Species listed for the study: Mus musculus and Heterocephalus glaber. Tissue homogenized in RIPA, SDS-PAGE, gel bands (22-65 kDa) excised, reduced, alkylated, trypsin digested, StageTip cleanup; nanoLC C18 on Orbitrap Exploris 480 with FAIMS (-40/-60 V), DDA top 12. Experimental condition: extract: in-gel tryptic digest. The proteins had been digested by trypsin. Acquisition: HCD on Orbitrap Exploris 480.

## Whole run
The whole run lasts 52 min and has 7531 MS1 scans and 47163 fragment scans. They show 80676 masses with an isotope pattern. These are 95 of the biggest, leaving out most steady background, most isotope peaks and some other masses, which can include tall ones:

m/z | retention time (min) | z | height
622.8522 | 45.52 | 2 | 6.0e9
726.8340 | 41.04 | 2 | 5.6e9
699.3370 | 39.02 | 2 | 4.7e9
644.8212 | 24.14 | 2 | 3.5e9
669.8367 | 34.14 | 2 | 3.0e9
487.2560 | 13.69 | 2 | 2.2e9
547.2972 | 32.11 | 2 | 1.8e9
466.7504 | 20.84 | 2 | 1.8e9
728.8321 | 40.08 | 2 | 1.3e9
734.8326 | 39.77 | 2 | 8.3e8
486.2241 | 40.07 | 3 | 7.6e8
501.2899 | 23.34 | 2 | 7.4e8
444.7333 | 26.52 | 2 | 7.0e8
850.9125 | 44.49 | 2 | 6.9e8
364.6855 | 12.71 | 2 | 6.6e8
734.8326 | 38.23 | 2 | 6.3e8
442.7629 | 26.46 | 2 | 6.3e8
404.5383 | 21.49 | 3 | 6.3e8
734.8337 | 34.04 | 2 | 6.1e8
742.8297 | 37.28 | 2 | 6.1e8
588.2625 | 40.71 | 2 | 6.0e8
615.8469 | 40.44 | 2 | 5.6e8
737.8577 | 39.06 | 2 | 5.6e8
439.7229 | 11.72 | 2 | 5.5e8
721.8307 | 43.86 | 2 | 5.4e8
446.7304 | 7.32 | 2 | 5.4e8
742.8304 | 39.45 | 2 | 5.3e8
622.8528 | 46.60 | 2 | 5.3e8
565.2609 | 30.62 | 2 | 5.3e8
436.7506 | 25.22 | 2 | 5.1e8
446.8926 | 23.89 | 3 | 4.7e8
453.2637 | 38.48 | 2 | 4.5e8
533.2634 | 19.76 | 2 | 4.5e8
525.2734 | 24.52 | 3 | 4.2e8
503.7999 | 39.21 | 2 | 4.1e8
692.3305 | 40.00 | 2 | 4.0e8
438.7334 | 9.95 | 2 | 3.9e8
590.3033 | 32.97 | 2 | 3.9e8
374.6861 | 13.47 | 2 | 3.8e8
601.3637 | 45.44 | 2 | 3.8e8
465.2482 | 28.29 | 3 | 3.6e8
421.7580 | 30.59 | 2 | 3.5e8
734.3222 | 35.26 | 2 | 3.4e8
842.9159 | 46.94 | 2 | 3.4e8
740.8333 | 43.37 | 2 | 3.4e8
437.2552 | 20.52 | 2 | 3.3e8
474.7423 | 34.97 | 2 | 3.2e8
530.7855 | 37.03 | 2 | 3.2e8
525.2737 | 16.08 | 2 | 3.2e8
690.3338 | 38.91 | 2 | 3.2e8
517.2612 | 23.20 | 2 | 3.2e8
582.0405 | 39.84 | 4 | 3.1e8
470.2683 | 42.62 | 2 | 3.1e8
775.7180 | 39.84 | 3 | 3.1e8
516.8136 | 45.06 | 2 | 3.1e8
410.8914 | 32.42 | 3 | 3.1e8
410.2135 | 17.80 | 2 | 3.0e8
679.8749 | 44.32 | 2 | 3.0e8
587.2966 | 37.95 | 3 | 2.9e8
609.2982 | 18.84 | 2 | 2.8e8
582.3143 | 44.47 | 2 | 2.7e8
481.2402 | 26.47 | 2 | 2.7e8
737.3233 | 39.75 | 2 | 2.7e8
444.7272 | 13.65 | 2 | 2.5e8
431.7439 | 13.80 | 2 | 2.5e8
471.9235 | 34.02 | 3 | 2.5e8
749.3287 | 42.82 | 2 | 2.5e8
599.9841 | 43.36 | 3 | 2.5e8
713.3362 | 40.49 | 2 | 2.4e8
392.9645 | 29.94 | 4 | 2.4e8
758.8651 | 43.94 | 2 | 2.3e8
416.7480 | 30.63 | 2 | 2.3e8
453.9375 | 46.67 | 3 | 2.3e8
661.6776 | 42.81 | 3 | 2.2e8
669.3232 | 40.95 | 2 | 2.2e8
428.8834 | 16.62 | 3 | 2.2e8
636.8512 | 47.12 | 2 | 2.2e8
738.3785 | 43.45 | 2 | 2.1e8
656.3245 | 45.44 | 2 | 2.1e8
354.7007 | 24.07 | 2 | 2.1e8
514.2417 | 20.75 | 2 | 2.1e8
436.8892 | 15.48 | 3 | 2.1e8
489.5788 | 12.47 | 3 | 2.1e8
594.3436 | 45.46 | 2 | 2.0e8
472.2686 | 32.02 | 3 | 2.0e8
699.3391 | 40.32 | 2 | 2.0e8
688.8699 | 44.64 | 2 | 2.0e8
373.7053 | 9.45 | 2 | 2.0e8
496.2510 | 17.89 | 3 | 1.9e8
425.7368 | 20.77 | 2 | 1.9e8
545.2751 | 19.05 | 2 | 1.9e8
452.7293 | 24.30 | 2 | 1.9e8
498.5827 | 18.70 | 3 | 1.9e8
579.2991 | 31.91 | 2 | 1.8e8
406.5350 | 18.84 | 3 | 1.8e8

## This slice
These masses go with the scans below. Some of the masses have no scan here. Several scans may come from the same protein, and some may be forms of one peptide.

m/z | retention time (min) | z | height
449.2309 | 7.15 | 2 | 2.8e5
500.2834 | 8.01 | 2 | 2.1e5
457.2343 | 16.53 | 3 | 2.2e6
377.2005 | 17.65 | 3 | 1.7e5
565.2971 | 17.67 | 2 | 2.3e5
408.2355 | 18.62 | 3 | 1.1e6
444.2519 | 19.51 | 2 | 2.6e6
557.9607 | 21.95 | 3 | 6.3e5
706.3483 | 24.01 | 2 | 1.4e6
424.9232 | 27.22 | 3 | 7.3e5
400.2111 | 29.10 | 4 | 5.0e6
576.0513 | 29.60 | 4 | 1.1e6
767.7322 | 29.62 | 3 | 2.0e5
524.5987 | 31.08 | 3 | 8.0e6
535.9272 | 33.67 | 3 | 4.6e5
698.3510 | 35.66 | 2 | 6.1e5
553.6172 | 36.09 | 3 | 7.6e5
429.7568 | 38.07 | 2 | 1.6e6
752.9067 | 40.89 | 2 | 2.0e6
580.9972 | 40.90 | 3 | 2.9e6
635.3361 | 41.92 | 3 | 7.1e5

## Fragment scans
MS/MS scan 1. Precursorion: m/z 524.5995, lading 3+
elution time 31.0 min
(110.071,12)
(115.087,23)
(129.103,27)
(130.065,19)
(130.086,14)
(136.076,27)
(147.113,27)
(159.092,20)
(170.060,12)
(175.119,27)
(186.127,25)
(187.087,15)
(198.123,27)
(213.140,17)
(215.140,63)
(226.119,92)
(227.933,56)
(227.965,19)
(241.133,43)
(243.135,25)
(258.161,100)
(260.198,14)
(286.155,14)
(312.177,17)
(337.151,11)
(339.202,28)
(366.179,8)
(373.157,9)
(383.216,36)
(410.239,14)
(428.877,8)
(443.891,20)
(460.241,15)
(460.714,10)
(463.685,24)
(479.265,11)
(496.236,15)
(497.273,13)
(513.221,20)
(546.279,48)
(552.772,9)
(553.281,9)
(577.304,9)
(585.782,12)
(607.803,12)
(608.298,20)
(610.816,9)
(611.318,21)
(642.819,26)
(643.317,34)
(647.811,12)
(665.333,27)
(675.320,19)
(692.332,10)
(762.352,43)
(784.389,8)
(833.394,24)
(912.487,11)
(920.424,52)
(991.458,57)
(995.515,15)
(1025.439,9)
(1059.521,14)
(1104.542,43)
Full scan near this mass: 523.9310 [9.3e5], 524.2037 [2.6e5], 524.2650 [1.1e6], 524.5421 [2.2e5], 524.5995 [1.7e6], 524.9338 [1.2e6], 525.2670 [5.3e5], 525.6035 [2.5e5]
Candidate peptides:
1) LEPQLASASEYAHR [secure]
From: Perilipin (GW7_20501, G5C0R4, Heterocephalus glaber)
What each peak is: 175.119: y(1) +R, 312.177: y(2) +H, 383.216: y(3) +A, 546.279: y(4) +Y, 675.320: y(5) +E, 762.352: y(6) +S, 833.394: y(7) +A, 920.424: y(8) +S, 460.714: y(8)++, 991.458: y(9) +A, 496.236: y(9)++, 1104.542: y(10) +L, 552.772: y(10)++, 665.333: y(12)++ +PQ, 443.891: y(12)+++, 243.135: b(2) +LE, 607.803: y(11)-H2O++, 608.298: y(11)-NH3++, 215.140: a(2), 339.202: int(PQL), 410.239: int(PQLA), 497.273: int(PQLAS), 110.071: Imm-H, 136.076: Imm-Y

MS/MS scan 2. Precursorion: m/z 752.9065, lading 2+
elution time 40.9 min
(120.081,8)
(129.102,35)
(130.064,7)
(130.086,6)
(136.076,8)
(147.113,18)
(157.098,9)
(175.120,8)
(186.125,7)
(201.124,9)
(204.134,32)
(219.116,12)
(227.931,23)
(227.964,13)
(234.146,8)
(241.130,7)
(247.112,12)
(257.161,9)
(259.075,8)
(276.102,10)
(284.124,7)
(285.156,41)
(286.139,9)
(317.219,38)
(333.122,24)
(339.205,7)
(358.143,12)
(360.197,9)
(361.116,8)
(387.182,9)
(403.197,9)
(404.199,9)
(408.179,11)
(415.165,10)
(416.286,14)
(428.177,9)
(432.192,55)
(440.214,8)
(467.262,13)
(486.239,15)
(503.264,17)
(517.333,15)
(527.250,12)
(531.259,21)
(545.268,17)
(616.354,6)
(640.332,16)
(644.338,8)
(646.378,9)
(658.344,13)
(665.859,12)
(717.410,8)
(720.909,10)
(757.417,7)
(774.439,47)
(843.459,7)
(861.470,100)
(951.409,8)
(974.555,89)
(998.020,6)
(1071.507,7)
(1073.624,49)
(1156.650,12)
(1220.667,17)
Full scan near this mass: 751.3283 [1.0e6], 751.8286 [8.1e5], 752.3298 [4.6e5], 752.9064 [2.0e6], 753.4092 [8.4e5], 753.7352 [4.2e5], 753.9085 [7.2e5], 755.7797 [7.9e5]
Candidate peptides:
1) VGQM[+15.9949]VLSGAETVLGK [secure]
From: Perilipin (GW7_20501, G5C0R4, Heterocephalus glaber)
What each peak is: 147.113: y(1) +K, 204.134: y(2) +G, 317.219: y(3) +L, 416.286: y(4) +V, 517.333: y(5) +T, 646.378: y(6) +E, 717.410: y(7) +A, 774.439: y(8) +G, 861.470: y(9) +S, 974.555: y(10) +L, 1073.624: y(11) +V, 1220.667: y(12) +M[+15.9949], 157.098: b(2) +VG, 285.156: b(3) +Q, 432.192: b(4) +M[+15.9949], 531.259: b(5) +V, 644.338: b(6) +L, 130.086: y(1)-NH3, 186.125: y(2)-H2O, 757.417: y(8)-NH3, 843.459: y(9)-H2O, 665.859: y(13)-H2O++, 415.165: b(4)-NH3, 467.262: b(5)-CH4SO, 1071.507: b(11)-H2O, 129.102: a(2), 257.161: a(3), 404.199: a(4), 503.264: a(5), 616.354: a(6), 720.909: p-CH4SO++, 201.124: int(LS), 219.116: int(M[+15.9949]V-CO), 247.112: int(M[+15.9949]V), 276.102: int(QM[+15.9949]), 333.122: int(GQM[+15.9949]), 360.197: int(M[+15.9949]VL)

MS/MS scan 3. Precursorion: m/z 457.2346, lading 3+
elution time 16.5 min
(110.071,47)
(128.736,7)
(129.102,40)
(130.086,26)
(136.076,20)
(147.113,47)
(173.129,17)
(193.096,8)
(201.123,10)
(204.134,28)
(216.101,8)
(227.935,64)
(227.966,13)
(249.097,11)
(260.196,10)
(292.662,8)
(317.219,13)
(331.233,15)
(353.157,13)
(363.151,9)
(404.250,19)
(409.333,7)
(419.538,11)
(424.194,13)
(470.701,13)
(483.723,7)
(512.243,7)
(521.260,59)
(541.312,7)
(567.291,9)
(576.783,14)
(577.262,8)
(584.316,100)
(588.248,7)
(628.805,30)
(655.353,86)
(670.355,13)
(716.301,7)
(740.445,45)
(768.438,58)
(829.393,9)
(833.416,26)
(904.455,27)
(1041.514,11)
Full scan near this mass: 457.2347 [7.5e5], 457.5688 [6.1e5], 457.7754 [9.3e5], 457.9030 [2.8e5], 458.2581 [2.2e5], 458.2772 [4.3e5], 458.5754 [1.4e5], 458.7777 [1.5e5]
Candidate peptides:
1) LSQHAYEHSLGK [secure]
From: Perilipin (GW7_20501, G5C0R4, Heterocephalus glaber)
What each peak is: 147.113: y(1) +K, 204.134: y(2) +G, 317.219: y(3) +L, 404.250: y(4) +S, 541.312: y(5) +H, 670.355: y(6) +E, 833.416: y(7) +Y, 904.455: y(8) +A, 1041.514: y(9) +H, 521.260: y(9)++, 628.805: y(11)++ +SQ, 419.538: y(11)+++, 201.123: b(2) +LS, 829.393: b(7), 483.723: b(8)++ +H, 129.102: y(1)-H2O, 130.086: y(1)-NH3, 173.129: a(2), 216.101: int(SQ), 353.157: int(SQH), 424.194: int(SQHA), 110.071: Imm-H, 136.076: Imm-Y
Likely co-fragmented peptide: RLAQDALK/2 at m/z 457.78, with 260.196: y(2), 331.233: y(3), 584.316: b(5), 655.353: b(6), 768.438: b(7)

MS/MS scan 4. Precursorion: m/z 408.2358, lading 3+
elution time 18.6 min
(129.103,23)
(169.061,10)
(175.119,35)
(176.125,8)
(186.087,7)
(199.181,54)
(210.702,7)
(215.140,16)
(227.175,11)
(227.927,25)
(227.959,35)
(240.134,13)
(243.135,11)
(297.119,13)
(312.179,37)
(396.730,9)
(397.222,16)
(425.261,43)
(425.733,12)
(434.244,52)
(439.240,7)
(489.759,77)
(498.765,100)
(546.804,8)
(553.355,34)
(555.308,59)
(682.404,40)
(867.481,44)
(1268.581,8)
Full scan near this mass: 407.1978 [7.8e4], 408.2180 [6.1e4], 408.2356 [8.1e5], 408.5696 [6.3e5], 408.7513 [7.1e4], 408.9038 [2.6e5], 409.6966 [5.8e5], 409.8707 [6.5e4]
Candidate peptides:
1) LLEGQEKLHR [secure]
From: Perilipin (GW7_20501, G5C0R4, Heterocephalus glaber)
What each peak is: 175.119: y(1) +R, 312.179: y(2) +H, 425.261: y(3) +L, 553.355: y(4) +K, 682.404: y(5) +E, 867.481: y(7) +GQ, 434.244: y(7)++, 498.765: y(8)++ +E, 555.308: y(9)++ +L, 227.175: b(2) +LL, 396.730: y(6)-H2O++, 397.222: y(6)-NH3++, 425.733: y(7)-NH3++, 489.759: y(8)-H2O++, 199.181: a(2), 186.087: int(GQ), 215.140: int(LE-CO), 243.135: int(LE), 176.125: y(1) isotope

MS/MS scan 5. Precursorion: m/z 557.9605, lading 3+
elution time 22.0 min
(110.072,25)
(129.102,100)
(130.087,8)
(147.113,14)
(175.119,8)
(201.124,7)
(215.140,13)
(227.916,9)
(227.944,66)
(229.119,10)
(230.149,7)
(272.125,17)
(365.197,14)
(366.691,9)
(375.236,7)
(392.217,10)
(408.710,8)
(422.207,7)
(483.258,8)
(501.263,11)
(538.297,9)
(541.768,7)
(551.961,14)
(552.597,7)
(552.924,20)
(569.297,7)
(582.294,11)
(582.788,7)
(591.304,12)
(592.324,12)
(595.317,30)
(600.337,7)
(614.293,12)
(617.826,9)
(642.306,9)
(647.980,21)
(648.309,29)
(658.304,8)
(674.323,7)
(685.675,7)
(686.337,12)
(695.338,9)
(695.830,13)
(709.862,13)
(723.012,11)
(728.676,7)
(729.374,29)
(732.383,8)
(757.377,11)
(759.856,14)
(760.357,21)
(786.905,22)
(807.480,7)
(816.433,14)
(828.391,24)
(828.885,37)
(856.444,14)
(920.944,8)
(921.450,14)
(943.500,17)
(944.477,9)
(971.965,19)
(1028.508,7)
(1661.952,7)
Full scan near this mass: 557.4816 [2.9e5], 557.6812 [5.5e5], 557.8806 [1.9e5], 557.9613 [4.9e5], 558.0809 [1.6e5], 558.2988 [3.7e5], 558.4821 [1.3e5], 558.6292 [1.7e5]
Candidate peptides:
1) VSEARDVVSHTVSSAK [secure]
From: Perilipin (GW7_20501, G5C0R4, Heterocephalus glaber)
What each peak is: 147.113: y(1) +K, 392.217: y(4) +SSA, 592.324: y(6) +TV, 365.197: y(7)++ +H, 816.433: y(8) +S, 408.710: y(8)++, 786.905: y(15)++, 658.304: b(6), 757.377: b(7) +V, 856.444: b(8) +V, 943.500: b(9) +S, 591.304: b(11)++ +HT, 129.102: y(1)-H2O, 130.087: y(1)-NH3, 201.124: y(2)-NH3, 582.294: b(11)-H2O++, 582.788: b(11)-NH3++, 551.961: p-H2O+++, 110.072: Imm-H

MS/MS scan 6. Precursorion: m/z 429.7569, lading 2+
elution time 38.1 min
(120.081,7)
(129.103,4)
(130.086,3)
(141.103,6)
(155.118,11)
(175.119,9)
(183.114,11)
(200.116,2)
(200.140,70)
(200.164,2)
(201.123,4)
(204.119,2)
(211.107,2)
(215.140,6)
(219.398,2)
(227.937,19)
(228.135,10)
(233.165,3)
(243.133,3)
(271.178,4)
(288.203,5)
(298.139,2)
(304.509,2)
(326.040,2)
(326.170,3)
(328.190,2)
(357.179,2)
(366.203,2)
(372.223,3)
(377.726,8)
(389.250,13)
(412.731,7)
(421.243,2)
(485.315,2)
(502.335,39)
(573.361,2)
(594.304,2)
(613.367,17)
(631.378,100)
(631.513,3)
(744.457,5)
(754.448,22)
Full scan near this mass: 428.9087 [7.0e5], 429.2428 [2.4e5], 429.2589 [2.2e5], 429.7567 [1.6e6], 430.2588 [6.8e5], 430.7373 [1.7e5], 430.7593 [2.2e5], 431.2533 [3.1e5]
Candidate peptides:
1) NIELTLR [secure]
From: NmrA-like family domain-containing protein 1 (Nmral1, G5C0J5, Heterocephalus glaber)
What each peak is: 175.119: y(1) +R, 288.203: y(2) +L, 389.250: y(3) +T, 502.335: y(4) +L, 631.378: y(5) +E, 744.457: y(6) +I, 228.135: b(2) +NI, 357.179: b(3) +E, 271.178: y(2)-NH3, 372.223: y(3)-NH3, 613.367: y(5)-H2O, 211.107: b(2)-NH3, 200.140: a(2), 421.243: p-NH3++, 215.140: int(LT), 243.133: int(IE)

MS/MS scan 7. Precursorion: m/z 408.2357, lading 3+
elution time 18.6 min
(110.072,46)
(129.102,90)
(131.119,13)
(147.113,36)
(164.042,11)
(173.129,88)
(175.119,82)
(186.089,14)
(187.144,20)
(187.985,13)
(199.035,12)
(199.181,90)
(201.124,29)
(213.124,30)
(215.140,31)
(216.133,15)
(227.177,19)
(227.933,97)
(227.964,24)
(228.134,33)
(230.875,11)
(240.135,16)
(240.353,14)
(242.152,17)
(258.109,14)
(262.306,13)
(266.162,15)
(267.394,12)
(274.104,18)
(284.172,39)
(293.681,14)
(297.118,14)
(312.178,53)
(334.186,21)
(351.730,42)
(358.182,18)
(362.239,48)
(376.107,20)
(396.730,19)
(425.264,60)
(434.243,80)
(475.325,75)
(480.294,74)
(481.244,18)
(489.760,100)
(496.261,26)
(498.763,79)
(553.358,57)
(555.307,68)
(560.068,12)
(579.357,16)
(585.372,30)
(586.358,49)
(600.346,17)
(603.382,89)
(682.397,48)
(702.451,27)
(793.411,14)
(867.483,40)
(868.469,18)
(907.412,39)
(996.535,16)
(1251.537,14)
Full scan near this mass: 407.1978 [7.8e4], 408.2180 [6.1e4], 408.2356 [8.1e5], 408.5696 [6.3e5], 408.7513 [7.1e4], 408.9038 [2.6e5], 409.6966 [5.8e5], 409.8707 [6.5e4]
Same precursor as scan 4 and at about the same time. Recurring here: that scan's y(2), y(3), y(4), y(5), y(7), y(7)++, y(8)++ and y(9)++.
Candidate peptides:
1) LLEGQEKLHR [secure]
From: Perilipin (GW7_20501, G5C0R4, Heterocephalus glaber)
What each peak is: 175.119: y(1) +R, 312.178: y(2) +H, 425.264: y(3) +L, 553.358: y(4) +K, 682.397: y(5) +E, 867.483: y(7) +GQ, 434.243: y(7)++, 996.535: y(8) +E, 498.763: y(8)++, 555.307: y(9)++ +L, 227.177: b(2) +LL, 396.730: y(6)-H2O++, 489.760: y(8)-H2O++, 199.181: a(2), 110.072: Imm-H

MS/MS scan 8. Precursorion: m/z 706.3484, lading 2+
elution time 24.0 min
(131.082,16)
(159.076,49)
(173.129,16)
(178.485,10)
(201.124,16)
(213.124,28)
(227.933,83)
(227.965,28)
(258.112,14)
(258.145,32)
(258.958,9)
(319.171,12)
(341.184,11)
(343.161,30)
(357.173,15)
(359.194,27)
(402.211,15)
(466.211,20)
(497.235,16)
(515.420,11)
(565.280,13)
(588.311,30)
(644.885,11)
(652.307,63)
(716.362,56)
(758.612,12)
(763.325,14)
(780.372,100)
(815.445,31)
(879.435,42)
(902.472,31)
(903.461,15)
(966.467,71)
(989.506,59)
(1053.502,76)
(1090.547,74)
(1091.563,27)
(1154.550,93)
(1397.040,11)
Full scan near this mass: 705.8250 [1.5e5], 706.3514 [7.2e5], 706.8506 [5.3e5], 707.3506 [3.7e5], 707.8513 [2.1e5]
Candidate peptides:
1) SAVTSSVQSVM[+15.9949]GSR [secure]
From: Perilipin (GW7_20501, G5C0R4, Heterocephalus glaber)
What each peak is: 319.171: y(3) +GSR, 466.211: y(4) +M[+15.9949], 565.280: y(5) +V, 652.307: y(6) +S, 780.372: y(7) +Q, 879.435: y(8) +V, 966.467: y(9) +S, 1053.502: y(10) +S, 1154.550: y(11) +T, 159.076: b(2) +SA, 258.145: b(3) +V, 359.194: b(4) +T, 402.211: y(4)-CH4SO, 588.311: y(6)-CH4SO, 815.445: y(8)-CH4SO, 902.472: y(9)-CH4SO, 989.506: y(10)-CH4SO, 1090.547: y(11)-CH4SO, 341.184: b(4)-H2O, 131.082: a(2), 173.129: int(VT-CO), 201.124: int(VT)

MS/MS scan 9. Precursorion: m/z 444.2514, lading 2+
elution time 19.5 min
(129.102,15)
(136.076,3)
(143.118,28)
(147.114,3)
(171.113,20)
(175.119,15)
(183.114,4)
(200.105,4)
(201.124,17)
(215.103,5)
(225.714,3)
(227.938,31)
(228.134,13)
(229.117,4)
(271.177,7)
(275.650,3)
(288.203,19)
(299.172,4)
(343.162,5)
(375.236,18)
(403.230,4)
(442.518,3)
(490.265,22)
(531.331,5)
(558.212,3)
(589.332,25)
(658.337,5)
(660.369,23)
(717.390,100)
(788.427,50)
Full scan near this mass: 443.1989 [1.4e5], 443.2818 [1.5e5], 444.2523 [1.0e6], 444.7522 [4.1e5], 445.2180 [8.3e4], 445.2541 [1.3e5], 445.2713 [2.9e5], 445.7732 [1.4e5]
Candidate peptides:
1) VAGAVDVTR [secure]
From: Perilipin (GW7_20501, G5C0R4, Heterocephalus glaber)
What each peak is: 175.119: y(1) +R, 375.236: y(3) +VT, 490.265: y(4) +D, 589.332: y(5) +V, 660.369: y(6) +A, 717.390: y(7) +G, 788.427: y(8) +A, 171.113: b(2) +VA, 228.134: b(3) +G, 299.172: b(4) +A, 143.118: a(2), 271.177: a(4), 183.114: int(VT-H2O), 200.105: int(AGA), 201.124: int(VT), 215.103: int(VD), 343.162: int(GAVD)

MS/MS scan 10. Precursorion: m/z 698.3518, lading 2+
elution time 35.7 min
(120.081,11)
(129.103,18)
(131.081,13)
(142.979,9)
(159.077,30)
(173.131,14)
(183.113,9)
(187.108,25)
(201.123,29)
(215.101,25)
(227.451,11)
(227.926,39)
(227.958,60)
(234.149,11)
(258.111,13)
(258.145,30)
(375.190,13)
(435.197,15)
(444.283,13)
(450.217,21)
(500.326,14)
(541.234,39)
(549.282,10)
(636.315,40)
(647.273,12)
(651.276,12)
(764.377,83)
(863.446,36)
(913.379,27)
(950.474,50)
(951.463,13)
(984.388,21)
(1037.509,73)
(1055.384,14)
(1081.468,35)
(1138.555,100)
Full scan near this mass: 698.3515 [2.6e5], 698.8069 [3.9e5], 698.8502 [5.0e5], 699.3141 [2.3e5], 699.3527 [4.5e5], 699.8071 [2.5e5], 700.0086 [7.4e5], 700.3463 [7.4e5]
Relative to scan 8, the neutral mass is about 15.99 Da lighter. Shared peaks include that scan's b(2) and b(3). Moved by the same mass: that scan's y(4) to 450.217, y(5) to 549.282, y(6) to 636.315, y(7) to 764.377, y(8) to 863.446.
Candidate peptides:
1) SAVTSSVQSVMGSR [secure]
From: Perilipin (GW7_20501, G5C0R4, Heterocephalus glaber)
What each peak is: 450.217: y(4), 549.282: y(5) +V, 636.315: y(6) +S, 764.377: y(7) +Q, 863.446: y(8) +V, 950.474: y(9) +S, 1037.509: y(10) +S, 1138.555: y(11) +T, 159.077: b(2) +SA, 258.145: b(3) +V, 131.081: a(2), 183.113: int(VT-H2O), 187.108: int(SV), 201.123: int(VT), 375.190: int(VTSS)

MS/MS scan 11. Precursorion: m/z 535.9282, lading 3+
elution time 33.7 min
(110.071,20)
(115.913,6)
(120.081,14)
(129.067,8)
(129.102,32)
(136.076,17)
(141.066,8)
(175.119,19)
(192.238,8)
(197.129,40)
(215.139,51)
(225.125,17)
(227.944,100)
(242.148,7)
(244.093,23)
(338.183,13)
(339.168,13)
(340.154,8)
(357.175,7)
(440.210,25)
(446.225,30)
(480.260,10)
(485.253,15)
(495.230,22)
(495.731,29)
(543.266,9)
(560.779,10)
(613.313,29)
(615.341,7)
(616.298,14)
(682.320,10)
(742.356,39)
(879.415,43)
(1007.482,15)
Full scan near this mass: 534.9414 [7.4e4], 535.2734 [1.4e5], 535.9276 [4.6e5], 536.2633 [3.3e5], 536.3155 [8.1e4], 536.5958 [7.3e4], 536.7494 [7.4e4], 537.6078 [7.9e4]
Candidate peptides:
1) ELNELQHEQFYR [secure]
From: Heat shock protein 75 kDa, mitochondrial (TRAP1, A0A0P6J364, Heterocephalus glaber)
What each peak is: 175.119: y(1) +R, 338.183: y(2) +Y, 485.253: y(3) +F, 613.313: y(4) +Q, 742.356: y(5) +E, 879.415: y(6) +H, 440.210: y(6)++, 1007.482: y(7) +Q, 560.779: y(8)++ +L, 682.320: y(10)++ +NE, 357.175: b(3) +ELN, 495.230: y(7)-H2O++, 495.731: y(7)-NH3++, 616.298: y(9)-H2O++, 225.125: b(2)-H2O, 339.168: b(3)-H2O, 340.154: b(3)-NH3, 215.139: a(2), 242.148: int(LQ), 244.093: int(NE), 110.071: Imm-H, 120.081: Imm-F, 136.076: Imm-Y

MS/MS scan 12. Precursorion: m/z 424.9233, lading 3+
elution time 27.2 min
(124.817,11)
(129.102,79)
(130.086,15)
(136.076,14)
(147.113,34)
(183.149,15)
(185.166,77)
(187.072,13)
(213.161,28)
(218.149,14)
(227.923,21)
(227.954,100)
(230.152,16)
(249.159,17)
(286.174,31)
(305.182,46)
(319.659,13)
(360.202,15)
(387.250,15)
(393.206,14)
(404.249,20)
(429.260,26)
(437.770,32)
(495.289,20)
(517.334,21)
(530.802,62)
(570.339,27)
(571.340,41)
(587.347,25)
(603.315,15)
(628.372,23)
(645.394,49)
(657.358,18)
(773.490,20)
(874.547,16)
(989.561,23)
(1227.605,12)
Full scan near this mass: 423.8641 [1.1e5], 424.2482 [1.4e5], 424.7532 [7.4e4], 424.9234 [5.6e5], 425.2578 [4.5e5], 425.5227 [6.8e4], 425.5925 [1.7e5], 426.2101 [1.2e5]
Candidate peptides:
1) VLADTKQLVSAK [secure]
From: Perilipin (GW7_20501, G5C0R4, Heterocephalus glaber)
What each peak is: 147.113: y(1) +K, 218.149: y(2) +A, 305.182: y(3) +S, 404.249: y(4) +V, 517.334: y(5) +L, 645.394: y(6) +Q, 773.490: y(7) +K, 387.250: y(7)++, 874.547: y(8) +T, 437.770: y(8)++, 989.561: y(9) +D, 495.289: y(9)++, 530.802: y(10)++ +A, 587.347: y(11)++ +L, 213.161: b(2) +VL, 628.372: b(6), 129.102: y(1)-H2O, 130.086: y(1)-NH3, 429.260: y(8)-NH3++, 185.166: a(2), 187.072: int(AD), 230.152: int(TK)

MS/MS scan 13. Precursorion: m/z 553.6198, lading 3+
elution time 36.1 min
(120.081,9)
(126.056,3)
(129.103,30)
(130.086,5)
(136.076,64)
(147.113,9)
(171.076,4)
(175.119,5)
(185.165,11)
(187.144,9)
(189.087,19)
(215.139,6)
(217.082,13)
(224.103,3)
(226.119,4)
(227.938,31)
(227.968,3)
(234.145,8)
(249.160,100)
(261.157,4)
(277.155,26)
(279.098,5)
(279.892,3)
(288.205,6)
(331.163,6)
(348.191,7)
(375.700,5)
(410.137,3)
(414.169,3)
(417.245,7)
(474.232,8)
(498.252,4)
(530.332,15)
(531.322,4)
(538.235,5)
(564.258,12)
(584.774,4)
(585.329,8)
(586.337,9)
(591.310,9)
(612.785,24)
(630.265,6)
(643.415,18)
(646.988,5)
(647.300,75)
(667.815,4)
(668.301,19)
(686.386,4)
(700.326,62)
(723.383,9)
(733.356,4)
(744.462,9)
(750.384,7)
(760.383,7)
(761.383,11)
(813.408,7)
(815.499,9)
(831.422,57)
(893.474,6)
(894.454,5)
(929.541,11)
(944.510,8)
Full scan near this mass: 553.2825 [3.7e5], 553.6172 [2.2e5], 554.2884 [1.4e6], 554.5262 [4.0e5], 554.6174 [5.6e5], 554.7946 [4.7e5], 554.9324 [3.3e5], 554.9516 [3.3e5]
Candidate peptides: unassigned

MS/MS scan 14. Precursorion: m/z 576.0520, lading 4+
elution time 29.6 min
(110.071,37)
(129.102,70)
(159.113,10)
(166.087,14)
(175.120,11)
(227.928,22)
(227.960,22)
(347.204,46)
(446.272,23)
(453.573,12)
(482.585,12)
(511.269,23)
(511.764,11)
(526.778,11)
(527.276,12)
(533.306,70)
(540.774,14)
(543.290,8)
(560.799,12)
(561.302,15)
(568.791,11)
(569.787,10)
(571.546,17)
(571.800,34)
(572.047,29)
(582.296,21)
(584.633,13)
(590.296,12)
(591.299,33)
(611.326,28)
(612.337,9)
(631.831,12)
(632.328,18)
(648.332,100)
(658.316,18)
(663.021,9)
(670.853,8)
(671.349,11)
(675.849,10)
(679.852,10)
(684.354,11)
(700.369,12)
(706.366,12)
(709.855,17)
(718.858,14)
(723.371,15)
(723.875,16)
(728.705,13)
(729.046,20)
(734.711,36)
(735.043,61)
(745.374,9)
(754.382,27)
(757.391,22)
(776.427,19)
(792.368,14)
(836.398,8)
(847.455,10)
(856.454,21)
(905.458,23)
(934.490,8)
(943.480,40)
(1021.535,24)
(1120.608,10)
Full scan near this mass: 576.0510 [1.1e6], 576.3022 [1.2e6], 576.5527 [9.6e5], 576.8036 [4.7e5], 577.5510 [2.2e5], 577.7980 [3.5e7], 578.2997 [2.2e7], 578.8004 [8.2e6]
Compared with scan 5, this peptide measures about 629.32 Da heavier. Recurring here: scan 5's b(6), b(7), b(8), b(9) and b(11)++. Moved by the same mass, divided by the ion's charge: scan 5's y(1) to 776.427 (y(7) here), y(4) to 1021.535 (y(10) here), y(7)++ to 679.852 (y(13)++ here), y(8)++ to 723.371 (y(14)++ here).
Candidate peptides:
1) VSEARDVVSHTVSSAKDSVATR [secure]
From: Perilipin (GW7_20501, G5C0R4, Heterocephalus glaber)
What each peak is: 175.120: y(1) +R, 347.204: y(3) +AT, 446.272: y(4) +V, 533.306: y(5) +S, 648.332: y(6) +D, 776.427: y(7) +K, 847.455: y(8) +A, 934.490: y(9) +S, 1021.535: y(10) +S, 511.269: y(10)++, 1120.608: y(11) +V, 560.799: y(11)++, 611.326: y(12)++ +T, 679.852: y(13)++ +H, 453.573: y(13)+++, 723.371: y(14)++ +S, 482.585: y(14)+++, 734.711: y(21)+++, 543.290: b(5), 658.316: b(6) +D, 757.391: b(7) +V, 856.454: b(8) +V, 943.480: b(9) +S, 540.774: b(10)++ +H, 591.299: b(11)++ +T, 684.354: b(13)++ +VS, 590.296: b(17)+++, 670.853: y(13)-H2O++, 671.349: y(13)-NH3++, 582.296: b(11)-H2O++, 631.831: b(12)-H2O++, 632.328: b(12)-NH3++, 718.858: b(14)-H2O++, 754.382: b(15)-H2O++, 159.113: a(2), 571.546: p-H2O++++, 571.800: p-NH3++++, 110.071: Imm-H, 561.302: y(11)++ isotope, 572.047: p-NH3++++ isotope, 723.875: y(14)++ isotope, 735.043: y(21)+++ isotope

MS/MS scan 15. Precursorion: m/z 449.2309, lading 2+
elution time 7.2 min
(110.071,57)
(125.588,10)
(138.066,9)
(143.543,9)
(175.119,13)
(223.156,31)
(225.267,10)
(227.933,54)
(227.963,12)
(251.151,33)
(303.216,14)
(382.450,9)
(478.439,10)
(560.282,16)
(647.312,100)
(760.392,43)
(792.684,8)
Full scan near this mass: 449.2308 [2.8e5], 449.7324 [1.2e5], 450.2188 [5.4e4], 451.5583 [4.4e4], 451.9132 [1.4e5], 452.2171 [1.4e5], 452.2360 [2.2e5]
Candidate peptides:
1) HLSSNSPR [secure]
From: Junction plakoglobin (Jup, A0AAX6PVG6, Heterocephalus glaber)
What each peak is: 175.119: y(1) +R, 560.282: y(5), 647.312: y(6) +S, 760.392: y(7) +L, 251.151: b(2) +HL, 223.156: a(2), 110.071: Imm-H

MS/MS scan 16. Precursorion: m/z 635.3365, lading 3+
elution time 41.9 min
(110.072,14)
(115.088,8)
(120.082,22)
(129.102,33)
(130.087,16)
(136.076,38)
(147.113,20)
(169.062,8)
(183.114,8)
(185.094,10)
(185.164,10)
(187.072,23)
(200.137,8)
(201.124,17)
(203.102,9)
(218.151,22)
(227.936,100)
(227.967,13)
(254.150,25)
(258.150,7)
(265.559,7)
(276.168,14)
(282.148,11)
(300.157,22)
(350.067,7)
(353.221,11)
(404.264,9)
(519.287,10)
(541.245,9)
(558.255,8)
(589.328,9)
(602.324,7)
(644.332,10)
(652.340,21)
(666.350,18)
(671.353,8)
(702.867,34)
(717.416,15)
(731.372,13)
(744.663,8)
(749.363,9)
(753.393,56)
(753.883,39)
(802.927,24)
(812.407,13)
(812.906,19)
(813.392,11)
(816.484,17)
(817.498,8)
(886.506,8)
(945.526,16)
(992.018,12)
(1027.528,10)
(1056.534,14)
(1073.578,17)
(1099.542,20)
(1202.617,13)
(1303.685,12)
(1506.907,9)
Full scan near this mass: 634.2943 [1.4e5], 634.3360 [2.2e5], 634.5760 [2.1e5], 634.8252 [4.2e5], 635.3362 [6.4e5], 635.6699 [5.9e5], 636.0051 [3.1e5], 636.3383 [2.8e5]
Candidate peptides:
1) EGIVTTTEQEVKEEIAK [secure]
From: Heat shock protein 75 kDa, mitochondrial (TRAP1, A0A0P6J364, Heterocephalus glaber)
What each peak is: 147.113: y(1) +K, 218.151: y(2) +A, 589.328: y(5) +EEI, 717.416: y(6) +K, 816.484: y(7) +V, 945.526: y(8) +E, 1073.578: y(9) +Q, 1202.617: y(10) +E, 1303.685: y(11) +T, 652.340: y(11)++, 702.867: y(12)++ +T, 753.393: y(13)++ +T, 802.927: y(14)++ +V, 187.072: b(2) +EG, 300.157: b(3) +I, 129.102: y(1)-H2O, 130.087: y(1)-NH3, 201.124: y(2)-NH3, 169.062: b(2)-H2O, 282.148: b(3)-H2O, 813.392: b(8)-H2O

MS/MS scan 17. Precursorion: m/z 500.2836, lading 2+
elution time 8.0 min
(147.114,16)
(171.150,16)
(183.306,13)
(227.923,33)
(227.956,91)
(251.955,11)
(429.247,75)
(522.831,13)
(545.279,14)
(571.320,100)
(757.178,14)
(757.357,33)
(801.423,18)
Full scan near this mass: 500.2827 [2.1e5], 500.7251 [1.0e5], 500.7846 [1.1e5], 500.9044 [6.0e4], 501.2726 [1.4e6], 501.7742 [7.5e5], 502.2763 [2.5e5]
Candidate peptides:
1) VVTRDPGQK [probable]
From: NmrA-like family domain-containing protein 1 (Nmral1, G5C0J5, Heterocephalus glaber)
What each peak is: 147.114: y(1) +K, 429.247: y(4) +PGQ, 801.423: y(7) +TRD, 571.320: b(5), 171.150: a(2)

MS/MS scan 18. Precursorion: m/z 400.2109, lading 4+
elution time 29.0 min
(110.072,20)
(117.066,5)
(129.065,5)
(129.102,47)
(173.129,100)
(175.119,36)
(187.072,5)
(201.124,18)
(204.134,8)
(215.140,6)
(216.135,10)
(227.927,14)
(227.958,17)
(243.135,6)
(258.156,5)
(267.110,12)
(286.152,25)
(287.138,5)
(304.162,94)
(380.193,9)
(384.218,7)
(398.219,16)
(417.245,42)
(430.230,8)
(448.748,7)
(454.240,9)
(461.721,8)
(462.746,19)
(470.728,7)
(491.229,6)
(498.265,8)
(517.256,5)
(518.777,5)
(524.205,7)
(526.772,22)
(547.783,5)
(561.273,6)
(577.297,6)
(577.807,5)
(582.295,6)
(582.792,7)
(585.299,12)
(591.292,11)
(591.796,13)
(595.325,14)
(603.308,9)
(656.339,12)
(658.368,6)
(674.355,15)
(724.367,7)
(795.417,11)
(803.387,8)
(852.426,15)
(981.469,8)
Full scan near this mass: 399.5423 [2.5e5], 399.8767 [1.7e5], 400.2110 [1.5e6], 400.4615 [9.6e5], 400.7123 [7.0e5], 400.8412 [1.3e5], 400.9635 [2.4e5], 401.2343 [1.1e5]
Candidate peptides:
1) KYT[-18.0106]LVSYGTGELER [outside chance]
2) KYTLVSYGT[-18.0106]GELER [outside chance]
3) KYTLVS[-18.0106]YGTGELER [outside chance]
The site of the modification is ambiguous.
From: Synaptopodin-2 (Synpo2, A0AAX6QB55, Heterocephalus glaber), if the peptide is right
What each peak is (top candidate): 175.119: y(1) +R, 304.162: y(2) +E, 417.245: y(3) +L, 603.308: y(5) +GE, 498.265: b(9)++, 526.772: b(10)++ +G, 591.292: b(11)++ +E, 286.152: y(2)-H2O, 287.138: y(2)-NH3, 585.299: y(5)-H2O, 582.295: b(11)-H2O++, 582.792: b(11)-NH3++, 591.796: b(11)++ isotope

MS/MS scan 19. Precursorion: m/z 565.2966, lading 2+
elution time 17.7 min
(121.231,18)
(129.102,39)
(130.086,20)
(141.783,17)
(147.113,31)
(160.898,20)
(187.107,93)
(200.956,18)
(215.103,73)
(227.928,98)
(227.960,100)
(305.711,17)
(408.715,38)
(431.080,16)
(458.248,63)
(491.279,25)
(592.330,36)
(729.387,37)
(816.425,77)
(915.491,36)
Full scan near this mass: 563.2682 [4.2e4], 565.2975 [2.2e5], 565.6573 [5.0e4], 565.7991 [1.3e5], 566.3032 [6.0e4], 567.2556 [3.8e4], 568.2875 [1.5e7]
Compared with scan 5, the neutral mass is about 542.28 Da lighter. The peaks in common include that scan's y(1), y(6), y(8) and y(8)++. Shifted by that mass: that scan's b(7) to 215.103 (b(2) here).
Candidate peptides:
1) DVVSHTVSSAK [secure]
From: Perilipin (GW7_20501, G5C0R4, Heterocephalus glaber)
What each peak is: 147.113: y(1) +K, 491.279: y(5), 592.330: y(6) +T, 729.387: y(7) +H, 816.425: y(8) +S, 408.715: y(8)++, 915.491: y(9) +V, 458.248: y(9)++, 215.103: b(2) +DV, 129.102: y(1)-H2O, 130.086: y(1)-NH3, 187.107: a(2)

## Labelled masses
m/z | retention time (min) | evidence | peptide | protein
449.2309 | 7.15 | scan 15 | HLSSNSPR | Jup
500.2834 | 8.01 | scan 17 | VVTRDPGQK | Nmral1
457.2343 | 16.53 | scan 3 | LSQHAYEHSLGK | Perilipin (G5C0R4)
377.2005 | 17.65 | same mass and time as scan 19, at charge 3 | DVVSHTVSSAK | Perilipin (G5C0R4)
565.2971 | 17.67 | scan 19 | DVVSHTVSSAK | Perilipin (G5C0R4)
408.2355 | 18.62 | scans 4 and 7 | LLEGQEKLHR | Perilipin (G5C0R4)
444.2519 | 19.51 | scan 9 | VAGAVDVTR | Perilipin (G5C0R4)
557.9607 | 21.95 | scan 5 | VSEARDVVSHTVSSAK | Perilipin (G5C0R4)
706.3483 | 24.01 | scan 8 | SAVTSSVQSVM[+15.9949]GSR | Perilipin (G5C0R4)
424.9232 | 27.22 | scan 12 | VLADTKQLVSAK | Perilipin (G5C0R4)
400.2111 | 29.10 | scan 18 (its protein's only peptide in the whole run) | KYT[-18.0106]LVSYGTGELER (only a guess) | Synpo2, if the peptide is right (rests on one peptide)
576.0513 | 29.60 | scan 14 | VSEARDVVSHTVSSAKDSVATR | Perilipin (G5C0R4)
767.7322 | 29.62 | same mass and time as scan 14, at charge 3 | VSEARDVVSHTVSSAKDSVATR | Perilipin (G5C0R4)
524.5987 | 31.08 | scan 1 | LEPQLASASEYAHR | Perilipin (G5C0R4)
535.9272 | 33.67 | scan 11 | ELNELQHEQFYR | TRAP1
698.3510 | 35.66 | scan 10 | SAVTSSVQSVMGSR | Perilipin (G5C0R4)
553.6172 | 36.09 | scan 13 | unknown | -
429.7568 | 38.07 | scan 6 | NIELTLR | Nmral1
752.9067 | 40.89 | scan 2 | VGQM[+15.9949]VLSGAETVLGK | Perilipin (G5C0R4)
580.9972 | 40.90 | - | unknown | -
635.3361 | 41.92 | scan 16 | EGIVTTTEQEVKEEIAK | TRAP1

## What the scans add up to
- Scans 1, 2, 3, 4, 5, 7, 8, 9, 10, 12, 14 and 19: 10 peptides of Perilipin (GW7_20501, G5C0R4, Heterocephalus glaber). These scans cover residues 132-145, 164-206, 218-246, 297-308 and 341-350 of its 484 residues.
- Scans 6 and 17: 2 peptides of NmrA-like family domain-containing protein 1 (Nmral1, G5C0J5, Heterocephalus glaber). These scans cover residues 34-42 and 271-277 of its 299 residues.
- Scans 11 and 16: 2 peptides of Heat shock protein 75 kDa, mitochondrial (TRAP1, A0A0P6J364, Heterocephalus glaber). These scans cover residues 388-399 and 533-549 of its 787 residues.